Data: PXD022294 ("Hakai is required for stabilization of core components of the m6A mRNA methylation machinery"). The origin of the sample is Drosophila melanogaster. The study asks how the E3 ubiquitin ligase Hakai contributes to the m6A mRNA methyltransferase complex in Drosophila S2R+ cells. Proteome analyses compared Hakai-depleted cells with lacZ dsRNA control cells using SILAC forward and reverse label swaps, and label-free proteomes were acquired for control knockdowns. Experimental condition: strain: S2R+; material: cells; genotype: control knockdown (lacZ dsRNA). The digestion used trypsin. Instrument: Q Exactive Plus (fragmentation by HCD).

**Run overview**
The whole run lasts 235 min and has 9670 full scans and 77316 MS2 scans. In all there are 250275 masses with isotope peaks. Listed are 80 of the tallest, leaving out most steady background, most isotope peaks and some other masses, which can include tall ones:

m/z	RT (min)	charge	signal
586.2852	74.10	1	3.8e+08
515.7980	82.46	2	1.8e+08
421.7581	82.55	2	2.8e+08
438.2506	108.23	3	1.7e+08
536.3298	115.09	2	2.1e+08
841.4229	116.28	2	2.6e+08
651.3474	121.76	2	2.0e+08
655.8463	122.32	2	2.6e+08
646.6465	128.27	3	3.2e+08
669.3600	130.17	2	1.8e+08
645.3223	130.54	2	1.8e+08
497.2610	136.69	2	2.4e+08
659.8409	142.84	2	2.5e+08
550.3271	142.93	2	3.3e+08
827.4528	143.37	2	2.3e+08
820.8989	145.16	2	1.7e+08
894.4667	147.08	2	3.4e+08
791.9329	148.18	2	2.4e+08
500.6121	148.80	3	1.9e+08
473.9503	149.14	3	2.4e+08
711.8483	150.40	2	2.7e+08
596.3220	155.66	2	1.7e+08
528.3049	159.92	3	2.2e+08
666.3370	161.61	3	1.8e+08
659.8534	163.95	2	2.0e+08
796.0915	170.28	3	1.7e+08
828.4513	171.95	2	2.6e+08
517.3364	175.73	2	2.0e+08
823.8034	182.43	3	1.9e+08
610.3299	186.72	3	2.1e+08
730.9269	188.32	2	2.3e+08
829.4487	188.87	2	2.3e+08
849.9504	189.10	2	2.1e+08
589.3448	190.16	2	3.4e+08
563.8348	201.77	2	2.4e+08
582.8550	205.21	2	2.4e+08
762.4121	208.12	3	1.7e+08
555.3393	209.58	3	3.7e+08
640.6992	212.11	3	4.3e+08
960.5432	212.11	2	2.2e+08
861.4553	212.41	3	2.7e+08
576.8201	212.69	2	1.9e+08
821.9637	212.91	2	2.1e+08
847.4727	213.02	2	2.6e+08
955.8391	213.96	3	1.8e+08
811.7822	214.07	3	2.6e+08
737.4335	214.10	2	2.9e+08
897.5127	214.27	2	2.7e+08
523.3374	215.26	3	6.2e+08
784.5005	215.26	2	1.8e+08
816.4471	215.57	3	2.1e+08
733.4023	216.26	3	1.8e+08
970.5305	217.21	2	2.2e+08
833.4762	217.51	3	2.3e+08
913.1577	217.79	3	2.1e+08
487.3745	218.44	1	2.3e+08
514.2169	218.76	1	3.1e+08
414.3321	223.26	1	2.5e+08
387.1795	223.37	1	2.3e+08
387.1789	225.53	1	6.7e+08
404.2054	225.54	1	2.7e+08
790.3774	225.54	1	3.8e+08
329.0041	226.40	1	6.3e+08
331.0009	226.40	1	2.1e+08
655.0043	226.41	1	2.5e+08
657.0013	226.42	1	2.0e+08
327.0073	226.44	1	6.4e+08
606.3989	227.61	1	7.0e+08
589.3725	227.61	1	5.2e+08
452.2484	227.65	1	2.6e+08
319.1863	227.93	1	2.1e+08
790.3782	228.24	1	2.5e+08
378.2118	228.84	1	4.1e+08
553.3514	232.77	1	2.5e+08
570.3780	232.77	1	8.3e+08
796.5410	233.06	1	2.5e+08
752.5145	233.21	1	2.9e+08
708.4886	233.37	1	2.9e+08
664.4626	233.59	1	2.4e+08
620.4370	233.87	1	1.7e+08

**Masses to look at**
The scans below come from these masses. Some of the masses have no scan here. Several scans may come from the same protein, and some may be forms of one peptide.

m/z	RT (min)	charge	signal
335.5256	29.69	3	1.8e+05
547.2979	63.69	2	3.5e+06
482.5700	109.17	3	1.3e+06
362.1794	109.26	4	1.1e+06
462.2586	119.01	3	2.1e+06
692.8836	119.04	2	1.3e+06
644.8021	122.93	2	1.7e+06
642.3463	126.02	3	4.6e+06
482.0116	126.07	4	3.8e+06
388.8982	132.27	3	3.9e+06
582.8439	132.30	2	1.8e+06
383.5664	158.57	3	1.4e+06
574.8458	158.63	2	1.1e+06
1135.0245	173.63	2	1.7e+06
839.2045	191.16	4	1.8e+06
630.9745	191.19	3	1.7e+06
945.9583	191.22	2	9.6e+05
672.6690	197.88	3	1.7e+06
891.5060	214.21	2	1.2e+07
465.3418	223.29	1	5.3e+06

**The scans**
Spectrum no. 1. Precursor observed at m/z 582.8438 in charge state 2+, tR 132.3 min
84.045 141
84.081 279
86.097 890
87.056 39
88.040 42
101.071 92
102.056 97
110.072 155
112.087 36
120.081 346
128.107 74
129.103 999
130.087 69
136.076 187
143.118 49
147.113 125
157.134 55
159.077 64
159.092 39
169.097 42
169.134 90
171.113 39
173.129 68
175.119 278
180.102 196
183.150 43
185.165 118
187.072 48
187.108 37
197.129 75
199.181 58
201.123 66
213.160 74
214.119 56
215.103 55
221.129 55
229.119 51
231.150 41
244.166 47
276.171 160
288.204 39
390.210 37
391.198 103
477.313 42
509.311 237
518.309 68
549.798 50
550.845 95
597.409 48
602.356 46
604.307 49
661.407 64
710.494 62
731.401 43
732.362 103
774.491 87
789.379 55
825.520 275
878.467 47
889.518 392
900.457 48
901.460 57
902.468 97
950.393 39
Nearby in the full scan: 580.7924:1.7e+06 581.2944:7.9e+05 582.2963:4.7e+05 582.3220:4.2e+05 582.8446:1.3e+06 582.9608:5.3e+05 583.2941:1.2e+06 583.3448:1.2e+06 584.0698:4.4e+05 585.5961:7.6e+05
Putative IDs:
1. FKDIM[Oxidation]LLIR, 0.99
Protein: ATP-dependent chromatin assembly factor large subunit (Acf, Q9V9T4)
Annotated peaks:
imm. K-NH3: 84.081
imm. L/I: 86.097
imm. D: 88.040
imm. R-NH3: 112.087
imm. F: 120.081
y1: 175.119
b2: 276.171
y2: 288.204
b3: 391.198
y8-CH4SO++: 477.313
y8++: 509.311
precursor-CH4SO++: 550.845
y5-CH4SO: 597.409
y5: 661.407
y6-CH4SO: 710.494
y6: 774.491
y7-CH4SO: 825.520
y7: 889.518

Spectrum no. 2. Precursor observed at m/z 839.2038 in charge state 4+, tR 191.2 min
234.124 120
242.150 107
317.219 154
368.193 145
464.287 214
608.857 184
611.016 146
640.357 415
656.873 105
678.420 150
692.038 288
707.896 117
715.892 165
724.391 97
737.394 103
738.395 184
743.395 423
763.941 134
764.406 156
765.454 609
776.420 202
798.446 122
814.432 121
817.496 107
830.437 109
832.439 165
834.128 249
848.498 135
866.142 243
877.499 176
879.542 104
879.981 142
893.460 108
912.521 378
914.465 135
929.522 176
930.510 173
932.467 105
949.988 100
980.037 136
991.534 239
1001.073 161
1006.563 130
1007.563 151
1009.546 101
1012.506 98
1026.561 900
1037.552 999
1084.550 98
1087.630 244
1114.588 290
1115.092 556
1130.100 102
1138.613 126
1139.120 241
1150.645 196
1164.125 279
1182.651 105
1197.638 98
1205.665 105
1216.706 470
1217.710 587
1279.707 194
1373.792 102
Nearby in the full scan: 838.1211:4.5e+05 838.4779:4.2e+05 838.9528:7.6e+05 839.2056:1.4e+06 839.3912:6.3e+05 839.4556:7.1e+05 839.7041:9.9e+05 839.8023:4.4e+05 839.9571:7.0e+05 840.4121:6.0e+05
Putative IDs:
1. VDGLLRPKPEAYKQYVTDPGVNFSTIFIGK as its M+1 isotope, 0.90
Protein: ATP-dependent chromatin assembly factor large subunit (Acf, Q9V9T4)
Annotated peaks:
y3: 317.219
int. PGVN: 368.193
y4: 464.287
y12++: 640.357
y6: 678.420
b18+++: 692.038
b19+++: 724.391
b20+++: 743.395
y7: 765.454
b21+++: 776.420
b14++: 798.446
b22+++: 814.432
b8: 879.542
b15++: 879.981
y8: 912.521
b16++: 929.522
b17++: 980.037
y9: 1026.561
b18++: 1037.552
b10-H2O: 1087.630
b20++: 1114.588
b20++ iso1: 1115.092
b21++: 1164.125
y11: 1182.651
y12: 1279.707

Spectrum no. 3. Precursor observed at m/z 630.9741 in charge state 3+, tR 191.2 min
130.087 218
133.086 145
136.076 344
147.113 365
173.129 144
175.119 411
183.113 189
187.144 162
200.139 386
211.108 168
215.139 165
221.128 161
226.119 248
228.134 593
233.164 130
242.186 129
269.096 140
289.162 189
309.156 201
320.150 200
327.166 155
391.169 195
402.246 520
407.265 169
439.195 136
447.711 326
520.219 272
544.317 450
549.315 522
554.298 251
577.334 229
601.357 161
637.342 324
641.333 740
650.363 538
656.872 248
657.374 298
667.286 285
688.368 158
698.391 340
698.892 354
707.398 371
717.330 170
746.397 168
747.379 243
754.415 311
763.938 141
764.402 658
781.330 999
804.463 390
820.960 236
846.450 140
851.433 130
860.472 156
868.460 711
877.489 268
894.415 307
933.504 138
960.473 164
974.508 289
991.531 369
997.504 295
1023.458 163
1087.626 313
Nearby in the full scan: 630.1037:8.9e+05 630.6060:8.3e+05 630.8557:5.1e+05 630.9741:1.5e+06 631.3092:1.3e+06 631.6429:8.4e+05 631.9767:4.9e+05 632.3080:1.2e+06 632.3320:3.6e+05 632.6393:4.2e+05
Putative IDs:
1. SRM[Oxidation]EFNLENLSM[Oxidation]FIK, 0.99
Protein: ATP-dependent chromatin assembly factor large subunit (Acf, Q9V9T4)
Annotated peaks:
y1-NH3: 130.087
y1: 147.113
y2-H2O: 242.186
y3: 407.265
b7-NH3++: 439.195
b7++: 447.711
b4: 520.219
y4: 554.298
y5-CH4SO: 577.334
y5: 641.333
b5: 667.286
b6-CH4SO: 717.330
y6: 754.415
b6: 781.330
y7-CH4SO: 804.463
y7-NH3: 851.433
y7: 868.460
b7: 894.415
y8-CH4SO: 933.504
y8: 997.504
b8: 1023.458

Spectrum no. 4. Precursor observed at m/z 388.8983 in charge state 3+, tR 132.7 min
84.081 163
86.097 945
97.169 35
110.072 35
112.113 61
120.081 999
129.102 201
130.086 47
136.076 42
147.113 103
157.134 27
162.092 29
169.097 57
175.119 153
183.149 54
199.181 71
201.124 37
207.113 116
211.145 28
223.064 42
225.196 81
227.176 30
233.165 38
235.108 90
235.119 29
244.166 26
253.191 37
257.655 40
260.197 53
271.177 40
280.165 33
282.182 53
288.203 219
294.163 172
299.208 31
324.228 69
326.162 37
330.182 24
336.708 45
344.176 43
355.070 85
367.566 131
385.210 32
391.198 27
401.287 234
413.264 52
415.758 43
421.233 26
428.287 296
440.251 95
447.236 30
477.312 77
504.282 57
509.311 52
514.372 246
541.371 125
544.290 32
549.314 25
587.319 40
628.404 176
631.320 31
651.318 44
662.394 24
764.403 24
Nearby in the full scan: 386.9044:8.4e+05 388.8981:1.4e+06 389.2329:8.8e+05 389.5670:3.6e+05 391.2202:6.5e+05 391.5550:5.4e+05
The same neutral mass as scan 1, in a different charge state and at about the same time. The peaks in common include scan 1's b3, y1, y2 and y8++.
Putative IDs:
1. FKDIM[Oxidation]LLIR, 0.99
Protein: ATP-dependent chromatin assembly factor large subunit (Acf, Q9V9T4)
Annotated peaks:
imm. K-NH3: 84.081
imm. L/I: 86.097
imm. F: 120.081
y1: 175.119
int. LL-CO: 199.181
int. LL: 227.176
y2-NH3: 271.177
y2: 288.203
b5++: 326.162
precursor-CH4SO+++: 367.566
b3: 391.198
y3: 401.287
y8-CH4SO++: 477.312
b4: 504.282
y8++: 509.311
y4: 514.372
b5-CH4SO: 587.319
b5: 651.318
b6: 764.403

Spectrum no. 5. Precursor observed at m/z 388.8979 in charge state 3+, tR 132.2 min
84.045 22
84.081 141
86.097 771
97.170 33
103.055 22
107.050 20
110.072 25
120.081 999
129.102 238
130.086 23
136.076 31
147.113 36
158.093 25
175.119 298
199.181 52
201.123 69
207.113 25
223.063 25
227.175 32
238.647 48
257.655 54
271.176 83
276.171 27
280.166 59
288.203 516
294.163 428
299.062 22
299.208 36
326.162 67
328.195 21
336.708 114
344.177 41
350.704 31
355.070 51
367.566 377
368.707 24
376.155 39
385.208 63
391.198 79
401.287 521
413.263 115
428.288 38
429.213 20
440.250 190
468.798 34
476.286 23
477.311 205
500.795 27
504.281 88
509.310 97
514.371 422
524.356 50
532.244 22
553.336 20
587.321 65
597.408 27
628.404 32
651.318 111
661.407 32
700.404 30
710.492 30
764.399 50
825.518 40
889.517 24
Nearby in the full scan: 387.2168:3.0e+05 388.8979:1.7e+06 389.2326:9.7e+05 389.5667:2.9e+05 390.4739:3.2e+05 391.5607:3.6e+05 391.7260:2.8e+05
Same neutral mass as scan 1, at another charge and at about the same time. The peaks in common include scan 1's b2, b3, y1, y2, y5, y7 and y8++.
Putative IDs:
1. FKDIM[Oxidation]LLIR, 0.99
Protein: ATP-dependent chromatin assembly factor large subunit (Acf, Q9V9T4)
Annotated peaks:
imm. K-NH3: 84.081
imm. L/I: 86.097
imm. F: 120.081
y1-NH3: 158.093
y1: 175.119
int. LL-CO: 199.181
int. LL: 227.175
y2-NH3: 271.176
b2: 276.171
y2: 288.203
b5++: 326.162
precursor-CH4SO+++: 367.566
int. DIM[Oxidation]: 376.155
b3: 391.198
y3: 401.287
a4: 476.286
y8-CH4SO++: 477.311
y8-NH3++: 500.795
b4: 504.281
y8++: 509.310
y4: 514.371
b5-CH4SO: 587.321
y5-CH4SO: 597.408
b5: 651.318
y5: 661.407
b6-CH4SO: 700.404
y6-CH4SO: 710.492
b6: 764.399
y7-CH4SO: 825.518
y7: 889.517

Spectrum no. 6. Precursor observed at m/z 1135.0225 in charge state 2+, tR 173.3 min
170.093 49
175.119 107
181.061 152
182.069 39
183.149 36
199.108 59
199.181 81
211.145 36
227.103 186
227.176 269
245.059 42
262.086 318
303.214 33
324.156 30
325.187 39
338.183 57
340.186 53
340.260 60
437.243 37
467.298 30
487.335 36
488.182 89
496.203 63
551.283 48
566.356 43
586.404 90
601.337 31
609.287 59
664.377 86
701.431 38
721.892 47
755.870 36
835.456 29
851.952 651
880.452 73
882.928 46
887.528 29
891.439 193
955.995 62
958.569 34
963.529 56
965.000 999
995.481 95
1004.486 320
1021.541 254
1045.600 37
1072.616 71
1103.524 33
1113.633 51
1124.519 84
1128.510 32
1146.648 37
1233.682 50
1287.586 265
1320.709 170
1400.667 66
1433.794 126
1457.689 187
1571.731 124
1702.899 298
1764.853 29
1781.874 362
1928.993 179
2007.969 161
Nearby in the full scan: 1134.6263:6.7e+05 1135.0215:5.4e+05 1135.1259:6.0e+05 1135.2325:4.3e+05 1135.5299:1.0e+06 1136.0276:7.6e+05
Putative IDs:
1. NM[Oxidation]PEPLNGIYEDTDNLVYR, 0.99
Protein: ATP-dependent chromatin assembly factor large subunit (Acf, Q9V9T4)
Annotated peaks:
y1: 175.119
b2-NH3: 245.059
b2: 262.086
int. PEP: 324.156
int. PLN: 325.187
y2: 338.183
int. EPL: 340.186
b4: 488.182
int. PEPLN: 551.283
y5: 664.377
y7: 880.452
y15-NH3++: 882.928
y15++: 891.439
y8: 995.481
y17++: 1004.486
y9: 1124.519
b10-NH3: 1128.510
y10: 1287.586
y11: 1400.667
y12: 1457.689
y13: 1571.731
y15-NH3: 1764.853
y15: 1781.874
y17: 2007.969

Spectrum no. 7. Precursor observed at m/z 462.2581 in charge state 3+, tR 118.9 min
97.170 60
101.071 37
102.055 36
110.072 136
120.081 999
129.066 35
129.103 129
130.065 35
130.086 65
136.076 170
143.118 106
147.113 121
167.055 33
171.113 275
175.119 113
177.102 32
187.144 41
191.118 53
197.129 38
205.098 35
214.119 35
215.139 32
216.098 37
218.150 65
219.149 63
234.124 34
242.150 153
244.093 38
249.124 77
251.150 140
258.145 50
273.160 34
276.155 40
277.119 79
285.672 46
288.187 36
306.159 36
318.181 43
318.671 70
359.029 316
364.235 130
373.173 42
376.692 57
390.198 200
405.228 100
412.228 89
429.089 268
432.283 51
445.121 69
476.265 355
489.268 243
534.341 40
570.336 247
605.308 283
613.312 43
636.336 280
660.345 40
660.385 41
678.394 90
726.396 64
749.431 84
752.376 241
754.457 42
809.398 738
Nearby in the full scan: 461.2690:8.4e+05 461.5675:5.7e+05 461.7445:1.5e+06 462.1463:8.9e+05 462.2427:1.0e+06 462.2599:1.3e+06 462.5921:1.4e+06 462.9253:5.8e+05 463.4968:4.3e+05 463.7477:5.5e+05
Putative IDs:
1. LHLLGSGAFVNEK, 0.99
Protein: ATP-dependent chromatin assembly factor large subunit (Acf, Q9V9T4)
Annotated peaks:
imm. E: 102.055
imm. H: 110.072
imm. F: 120.081
y1-H2O: 129.103
y1-NH3: 130.086
y1: 147.113
int. SGA: 216.098
b2: 251.150
y2-H2O: 258.145
y2: 276.155
int. AFV: 318.181
y5++: 318.671
b3: 364.235
y3-NH3: 373.173
y3: 390.198
y4: 489.268
b5: 534.341
y5: 636.336
b7-H2O: 660.385
b7: 678.394
b8: 749.431

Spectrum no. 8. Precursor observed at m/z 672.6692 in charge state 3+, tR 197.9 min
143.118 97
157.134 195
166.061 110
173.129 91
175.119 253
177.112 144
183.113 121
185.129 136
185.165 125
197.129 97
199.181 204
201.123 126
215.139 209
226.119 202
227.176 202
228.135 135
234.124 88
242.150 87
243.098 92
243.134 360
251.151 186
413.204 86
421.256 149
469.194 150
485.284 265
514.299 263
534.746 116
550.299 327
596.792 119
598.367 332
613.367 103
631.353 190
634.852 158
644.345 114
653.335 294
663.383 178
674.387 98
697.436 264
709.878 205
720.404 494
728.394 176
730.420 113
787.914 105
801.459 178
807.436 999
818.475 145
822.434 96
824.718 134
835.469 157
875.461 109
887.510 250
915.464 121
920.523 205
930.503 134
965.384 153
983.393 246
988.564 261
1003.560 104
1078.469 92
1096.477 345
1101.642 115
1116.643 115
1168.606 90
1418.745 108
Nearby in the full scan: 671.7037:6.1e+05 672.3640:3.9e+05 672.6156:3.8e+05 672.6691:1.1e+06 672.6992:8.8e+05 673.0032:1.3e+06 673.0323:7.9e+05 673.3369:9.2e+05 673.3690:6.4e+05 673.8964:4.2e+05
Putative IDs:
1. EFM[Oxidation]HTYTGLLSGIEVFR, 0.99
Protein: ATP-dependent chromatin assembly factor large subunit (Acf, Q9V9T4)
Annotated peaks:
y1: 175.119
y3: 421.256
y4: 550.299
y5: 663.383
y6: 720.404
y13++: 728.394
y14-H2O++: 787.914
y7: 807.436
y8: 920.523
b8-H2O: 965.384
b8: 983.393
b9-H2O: 1078.469
b9: 1096.477

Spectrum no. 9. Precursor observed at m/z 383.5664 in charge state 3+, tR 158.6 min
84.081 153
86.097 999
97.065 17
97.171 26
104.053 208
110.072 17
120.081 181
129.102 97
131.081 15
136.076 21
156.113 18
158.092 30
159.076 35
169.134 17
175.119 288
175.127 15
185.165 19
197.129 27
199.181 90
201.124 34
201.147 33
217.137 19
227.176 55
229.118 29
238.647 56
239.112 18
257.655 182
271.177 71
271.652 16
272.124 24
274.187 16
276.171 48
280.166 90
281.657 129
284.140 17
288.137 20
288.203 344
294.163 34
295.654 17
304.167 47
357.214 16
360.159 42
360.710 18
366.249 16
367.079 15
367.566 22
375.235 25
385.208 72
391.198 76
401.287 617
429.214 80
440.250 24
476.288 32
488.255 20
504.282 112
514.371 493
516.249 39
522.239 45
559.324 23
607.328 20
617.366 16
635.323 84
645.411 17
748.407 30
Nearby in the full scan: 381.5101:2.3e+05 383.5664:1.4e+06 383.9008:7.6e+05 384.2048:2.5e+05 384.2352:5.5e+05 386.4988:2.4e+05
Against scan 5, the neutral mass is about 15.99 Da lighter. The peaks in common include scan 5's b2, b3, b4, y1, y2, y3 and y4. Shifted by that mass: that scan's b5 to 635.323, b6 to 748.407, y5 to 645.411.
Putative IDs:
1. FKDIMLLIR, 0.99
Protein: ATP-dependent chromatin assembly factor large subunit (Acf, Q9V9T4)
Annotated peaks:
imm. K-NH3: 84.081
imm. L/I: 86.097
imm. M: 104.053
imm. F: 120.081
y1-NH3: 158.092
y1: 175.119
int. LL-CO: 199.181
int. DI-CO: 201.124
y3++: 201.147
int. LL: 227.176
int. DI: 229.118
y2-NH3: 271.177
b2: 276.171
y2: 288.203
int. KDI: 357.214
int. DIM: 360.159
b3: 391.198
y3: 401.287
a4: 476.288
int. KDIM: 488.255
b4: 504.282
y4: 514.371
a5: 607.328
b5: 635.323
y5: 645.411
b6: 748.407

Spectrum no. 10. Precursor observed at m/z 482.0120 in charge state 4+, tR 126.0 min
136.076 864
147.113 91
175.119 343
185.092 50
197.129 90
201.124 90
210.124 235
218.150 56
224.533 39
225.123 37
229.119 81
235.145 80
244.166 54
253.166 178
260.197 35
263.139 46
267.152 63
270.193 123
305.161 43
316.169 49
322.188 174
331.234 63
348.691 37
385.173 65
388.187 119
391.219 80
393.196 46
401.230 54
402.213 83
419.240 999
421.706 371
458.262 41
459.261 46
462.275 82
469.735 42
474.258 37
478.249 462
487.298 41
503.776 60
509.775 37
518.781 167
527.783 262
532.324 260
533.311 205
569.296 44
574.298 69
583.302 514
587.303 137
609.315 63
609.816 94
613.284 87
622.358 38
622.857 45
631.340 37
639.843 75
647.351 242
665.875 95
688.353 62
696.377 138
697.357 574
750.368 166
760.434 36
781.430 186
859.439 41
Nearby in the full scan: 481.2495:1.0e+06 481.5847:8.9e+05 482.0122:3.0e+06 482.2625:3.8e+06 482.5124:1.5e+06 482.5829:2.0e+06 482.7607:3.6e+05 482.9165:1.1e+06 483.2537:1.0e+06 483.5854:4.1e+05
Putative IDs:
1. LRPNKGDPSAELDLPFR, 0.99
Protein: ATP-dependent chromatin assembly factor large subunit (Acf, Q9V9T4)
Annotated peaks:
y1: 175.119
int. PS: 185.092
int. LD-CO: 201.124
y3++: 210.124
int. LD: 229.119
b2-NH3: 253.166
b2: 270.193
y2-NH3: 305.161
y2: 322.188
int. PSAE: 385.173
b7++: 391.219
y3-H2O: 401.230
y3-NH3: 402.213
y3: 419.240
b9-H2O++: 474.258
b10-H2O++: 509.775
b10++: 518.781
y4: 532.324
b11-H2O++: 574.298
b11++: 583.302
int. PSAELD: 613.284
b12++: 639.843
y5: 647.351
b13-H2O++: 688.353
b13++: 697.357
y6: 760.434
b7: 781.430
Likely interfering peptide: KSEIEYYAMLAK/3 at m/z 482.58, with y1 147.113, y2 218.150, y3 331.234, b4 458.262, y4 462.275, y5 533.311, b5 587.303, y6 696.377, b6 750.368, y7 859.439

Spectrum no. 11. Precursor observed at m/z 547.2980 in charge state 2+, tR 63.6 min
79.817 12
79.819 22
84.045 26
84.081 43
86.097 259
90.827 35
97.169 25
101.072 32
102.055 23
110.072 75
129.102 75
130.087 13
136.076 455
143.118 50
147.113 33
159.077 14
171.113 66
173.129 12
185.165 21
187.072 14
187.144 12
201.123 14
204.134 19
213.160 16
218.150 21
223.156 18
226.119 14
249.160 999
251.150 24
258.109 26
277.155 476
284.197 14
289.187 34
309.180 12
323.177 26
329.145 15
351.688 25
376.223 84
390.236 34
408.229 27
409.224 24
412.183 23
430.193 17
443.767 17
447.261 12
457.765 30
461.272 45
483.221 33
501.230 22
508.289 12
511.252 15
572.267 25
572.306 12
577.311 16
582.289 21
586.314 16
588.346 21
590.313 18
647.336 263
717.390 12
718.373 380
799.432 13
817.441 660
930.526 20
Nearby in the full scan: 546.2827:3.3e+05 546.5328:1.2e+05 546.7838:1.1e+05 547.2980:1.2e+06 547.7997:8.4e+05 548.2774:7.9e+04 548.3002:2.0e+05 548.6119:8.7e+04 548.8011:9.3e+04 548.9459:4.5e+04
Putative IDs:
1. YIVAGEATAAK, 0.99
Protein: ATP-dependent chromatin assembly factor large subunit (Acf, Q9V9T4)
Annotated peaks:
imm. E-H2O: 84.045
imm. K-NH3: 84.081
imm. L/I: 86.097
imm. E: 102.055
y1-H2O: 129.102
y1-NH3: 130.087
imm. Y: 136.076
int. VA-CO: 143.118
y1: 147.113
int. GE-CO: 159.077
int. VA: 171.113
int. IV-CO: 185.165
int. GE: 187.072
y2-NH3: 201.123
int. IV: 213.160
y2: 218.150
a2: 249.160
int. AGE: 258.109
b2: 277.155
int. IVA: 284.197
y3: 289.187
int. AGEA: 329.145
b3: 376.223
y4: 390.236
y9++: 409.224
b4: 447.261
y5: 461.272
y6-H2O: 572.306
y6: 590.313
y7: 647.336
y8: 718.373
y9-H2O: 799.432
y9: 817.441
y10: 930.526

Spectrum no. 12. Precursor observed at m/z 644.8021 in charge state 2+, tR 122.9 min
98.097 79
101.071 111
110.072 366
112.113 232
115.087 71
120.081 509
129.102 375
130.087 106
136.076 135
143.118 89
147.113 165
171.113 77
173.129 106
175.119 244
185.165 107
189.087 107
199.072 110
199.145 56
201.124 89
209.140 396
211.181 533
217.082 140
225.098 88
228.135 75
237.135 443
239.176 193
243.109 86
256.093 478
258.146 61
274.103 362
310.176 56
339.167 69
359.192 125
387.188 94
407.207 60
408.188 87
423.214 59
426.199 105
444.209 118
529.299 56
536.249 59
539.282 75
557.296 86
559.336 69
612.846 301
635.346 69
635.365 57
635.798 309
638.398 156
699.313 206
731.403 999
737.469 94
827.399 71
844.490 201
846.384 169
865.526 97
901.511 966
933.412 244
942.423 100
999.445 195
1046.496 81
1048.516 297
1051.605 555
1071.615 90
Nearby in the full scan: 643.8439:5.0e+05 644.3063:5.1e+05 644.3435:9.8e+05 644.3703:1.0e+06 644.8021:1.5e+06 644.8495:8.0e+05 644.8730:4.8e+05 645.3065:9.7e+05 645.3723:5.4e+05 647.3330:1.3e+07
Putative IDs:
1. QNLSFYEMTR, 0.99
Protein: ATP-dependent chromatin assembly factor large subunit (Acf, Q9V9T4)
Annotated peaks:
a1: 101.071
imm. F: 120.081
imm. Y: 136.076
y1: 175.119
b2-H2O: 225.098
b2: 243.109
b3-NH3: 339.167
y3: 407.207
b4-NH3: 426.199
y4: 536.249
precursor-H2O++: 635.798
y5: 699.313
y6: 846.384
y7: 933.412
y8: 1046.496
Likely interfering peptide: DTGLGLSPTASLR/2 at m/z 644.35, with b2 217.082, b3 274.103, b4 387.188, b5 444.209, b6 557.296, y7 731.403, y8 844.490, y9 901.511, y11 1071.615

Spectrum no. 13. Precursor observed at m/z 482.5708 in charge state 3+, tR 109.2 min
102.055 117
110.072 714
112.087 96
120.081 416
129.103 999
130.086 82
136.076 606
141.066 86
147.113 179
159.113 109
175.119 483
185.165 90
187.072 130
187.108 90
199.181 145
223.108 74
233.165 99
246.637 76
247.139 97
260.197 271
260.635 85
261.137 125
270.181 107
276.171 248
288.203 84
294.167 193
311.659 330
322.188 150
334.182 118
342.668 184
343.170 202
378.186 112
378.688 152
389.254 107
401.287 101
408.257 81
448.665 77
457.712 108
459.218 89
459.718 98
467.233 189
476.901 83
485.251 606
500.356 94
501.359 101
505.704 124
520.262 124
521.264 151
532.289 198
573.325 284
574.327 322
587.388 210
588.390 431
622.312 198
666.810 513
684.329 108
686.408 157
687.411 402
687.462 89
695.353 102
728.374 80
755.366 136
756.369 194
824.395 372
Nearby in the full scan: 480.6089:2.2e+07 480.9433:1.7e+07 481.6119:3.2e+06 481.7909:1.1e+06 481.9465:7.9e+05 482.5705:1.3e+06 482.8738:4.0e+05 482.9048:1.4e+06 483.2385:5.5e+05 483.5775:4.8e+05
Putative IDs:
1. IFRDYEHYFR, 0.99
Protein: ATP-dependent chromatin assembly factor large subunit (Acf, Q9V9T4)
Annotated peaks:
imm. E: 102.055
imm. H: 110.072
imm. R-NH3: 112.087
imm. F: 120.081
imm. Y: 136.076
y1: 175.119
a2: 233.165
y4++: 311.659
y2: 322.188
y6++: 457.712
y3: 485.251
b4: 532.289
y4: 622.312
y9++: 666.810
b5: 695.353
b6: 824.395

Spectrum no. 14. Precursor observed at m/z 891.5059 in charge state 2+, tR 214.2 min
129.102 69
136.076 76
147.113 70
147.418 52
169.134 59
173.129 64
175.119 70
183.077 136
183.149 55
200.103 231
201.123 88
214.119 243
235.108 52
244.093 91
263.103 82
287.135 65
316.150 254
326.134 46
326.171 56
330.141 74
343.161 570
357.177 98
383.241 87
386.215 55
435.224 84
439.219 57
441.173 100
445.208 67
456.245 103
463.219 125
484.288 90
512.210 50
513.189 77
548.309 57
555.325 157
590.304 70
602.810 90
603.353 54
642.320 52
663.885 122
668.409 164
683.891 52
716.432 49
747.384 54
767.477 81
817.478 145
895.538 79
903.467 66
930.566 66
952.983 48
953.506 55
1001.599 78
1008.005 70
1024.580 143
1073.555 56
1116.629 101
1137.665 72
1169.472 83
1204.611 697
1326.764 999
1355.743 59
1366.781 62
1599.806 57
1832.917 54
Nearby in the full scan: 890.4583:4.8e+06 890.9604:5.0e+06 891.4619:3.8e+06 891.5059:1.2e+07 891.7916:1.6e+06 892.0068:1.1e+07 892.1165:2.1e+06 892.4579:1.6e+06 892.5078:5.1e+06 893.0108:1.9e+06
Putative IDs:
1. VNELPLDALTLSEVLR, 0.99
Protein: ATP-dependent chromatin assembly factor large subunit (Acf, Q9V9T4)
Annotated peaks:
y1: 175.119
b2: 214.119
b3-NH3: 326.134
int. PLD: 326.171
b3: 343.161
int. NEL: 357.177
b4-NH3: 439.219
b4: 456.245
y12++: 663.885
y6: 716.432
y7: 817.478
y8: 930.566
y9: 1001.599
y10: 1116.629
y12: 1326.764
Likely interfering peptide: SLDFLPGFALEGFPNR/2 at m/z 890.46, with b2 201.123, b3 316.150, y3 386.215, b4 463.219, y5 590.304, y8 903.467, y11 1204.611

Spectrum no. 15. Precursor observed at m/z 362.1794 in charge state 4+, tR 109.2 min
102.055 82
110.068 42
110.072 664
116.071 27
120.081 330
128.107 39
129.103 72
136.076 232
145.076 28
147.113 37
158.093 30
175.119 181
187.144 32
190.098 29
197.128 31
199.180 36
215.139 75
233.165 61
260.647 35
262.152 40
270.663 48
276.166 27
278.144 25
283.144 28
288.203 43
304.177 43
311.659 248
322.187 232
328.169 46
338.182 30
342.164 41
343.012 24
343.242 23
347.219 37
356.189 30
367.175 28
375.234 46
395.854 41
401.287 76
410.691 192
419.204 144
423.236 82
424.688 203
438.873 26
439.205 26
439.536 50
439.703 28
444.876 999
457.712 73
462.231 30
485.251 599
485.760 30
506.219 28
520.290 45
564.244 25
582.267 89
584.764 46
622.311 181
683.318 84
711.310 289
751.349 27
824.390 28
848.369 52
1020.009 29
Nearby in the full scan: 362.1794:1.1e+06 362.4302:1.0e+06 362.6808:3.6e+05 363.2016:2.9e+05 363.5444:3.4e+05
Same neutral mass as scan 13, at another charge and at about the same time. The peaks in common include scan 13's b6, y1, y2, y3, y4, y4++ and y6++.
Putative IDs:
1. IFRDYEHYFR, 0.99
Protein: ATP-dependent chromatin assembly factor large subunit (Acf, Q9V9T4)
Annotated peaks:
imm. E: 102.055
imm. H: 110.072
imm. F: 120.081
imm. Y: 136.076
y1-NH3: 158.093
y1: 175.119
a2: 233.165
y2-H2O: 304.177
y4++: 311.659
y2: 322.187
y5-H2O++: 367.175
y8+++: 395.854
int. FRD: 419.204
y9+++: 444.876
y6++: 457.712
y3: 485.251
y7-H2O++: 506.219
int. RDYE: 564.244
int. FRDY: 582.267
y8-NH3++: 584.764
y4: 622.311
y5: 751.349
b6: 824.390

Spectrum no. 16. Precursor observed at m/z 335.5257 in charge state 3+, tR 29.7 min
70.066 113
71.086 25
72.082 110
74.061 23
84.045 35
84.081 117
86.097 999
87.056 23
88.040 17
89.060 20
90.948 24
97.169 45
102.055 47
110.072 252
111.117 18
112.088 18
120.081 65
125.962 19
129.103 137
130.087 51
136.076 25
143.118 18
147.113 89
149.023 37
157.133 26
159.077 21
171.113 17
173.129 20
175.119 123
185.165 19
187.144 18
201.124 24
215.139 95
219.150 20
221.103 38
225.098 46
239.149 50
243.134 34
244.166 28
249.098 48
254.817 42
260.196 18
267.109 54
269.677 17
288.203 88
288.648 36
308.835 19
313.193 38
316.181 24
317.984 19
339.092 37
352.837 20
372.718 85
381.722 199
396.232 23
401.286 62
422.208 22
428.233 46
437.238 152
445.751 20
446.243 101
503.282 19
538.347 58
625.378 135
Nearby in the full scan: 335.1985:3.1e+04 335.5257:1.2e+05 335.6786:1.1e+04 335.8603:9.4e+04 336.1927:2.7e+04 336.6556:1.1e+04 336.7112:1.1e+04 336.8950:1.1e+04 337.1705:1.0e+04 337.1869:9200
Putative IDs:
1. LEHSHILR, 0.99
Protein: ATP-dependent chromatin assembly factor large subunit (Acf, Q9V9T4)
Annotated peaks:
imm. E-H2O: 84.045
imm. L/I: 86.097
imm. E: 102.055
imm. H: 110.072
imm. R-NH3: 112.088
y1: 175.119
a2: 215.139
int. HS: 225.098
b2: 243.134
int. EH-H2O: 249.098
y6+++: 254.817
int. EH: 267.109
y4++: 269.677
y2: 288.203
y5++: 313.193
y6-H2O++: 372.718
y6++: 381.722
y3: 401.286
y7-H2O++: 437.238
y7++: 446.243
y4: 538.347
y5: 625.378

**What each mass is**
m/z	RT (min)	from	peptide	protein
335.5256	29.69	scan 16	LEHSHILR	Acf
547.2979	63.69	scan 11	YIVAGEATAAK	Acf
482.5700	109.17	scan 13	IFRDYEHYFR	Acf
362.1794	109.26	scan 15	IFRDYEHYFR	Acf
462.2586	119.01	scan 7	LHLLGSGAFVNEK	Acf
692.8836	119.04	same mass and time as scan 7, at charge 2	LHLLGSGAFVNEK	Acf
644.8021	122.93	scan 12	QNLSFYEMTR	Acf
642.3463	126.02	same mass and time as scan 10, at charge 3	LRPNKGDPSAELDLPFR	Acf
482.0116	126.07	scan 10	LRPNKGDPSAELDLPFR	Acf
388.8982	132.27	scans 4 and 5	FKDIM[Oxidation]LLIR	Acf
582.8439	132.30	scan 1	FKDIM[Oxidation]LLIR	Acf
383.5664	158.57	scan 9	FKDIMLLIR	Acf
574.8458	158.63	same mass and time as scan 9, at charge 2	FKDIMLLIR	Acf
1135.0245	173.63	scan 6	NM[Oxidation]PEPLNGIYEDTDNLVYR	Acf
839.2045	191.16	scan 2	VDGLLRPKPEAYKQYVTDPGVNFSTIFIGK as its M+1 isotope	Acf
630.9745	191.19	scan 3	SRM[Oxidation]EFNLENLSM[Oxidation]FIK	Acf
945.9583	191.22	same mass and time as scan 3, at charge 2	SRM[Oxidation]EFNLENLSM[Oxidation]FIK	Acf
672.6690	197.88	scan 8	EFM[Oxidation]HTYTGLLSGIEVFR	Acf
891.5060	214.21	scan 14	VNELPLDALTLSEVLR	Acf
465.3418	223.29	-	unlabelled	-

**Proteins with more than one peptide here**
- Scans 1, 2, 3, 4, 5, 6, 7, 8, 9, 10, 11, 12, 13, 14, 15 and 16: 12 peptides of ATP-dependent chromatin assembly factor large subunit (Acf, Q9V9T4). These scans cover residues 36-45, 145-180, 185-199, 205-234, 257-267, 357-383, 452-480, 504-511 and 523-531 of its 1476 residues.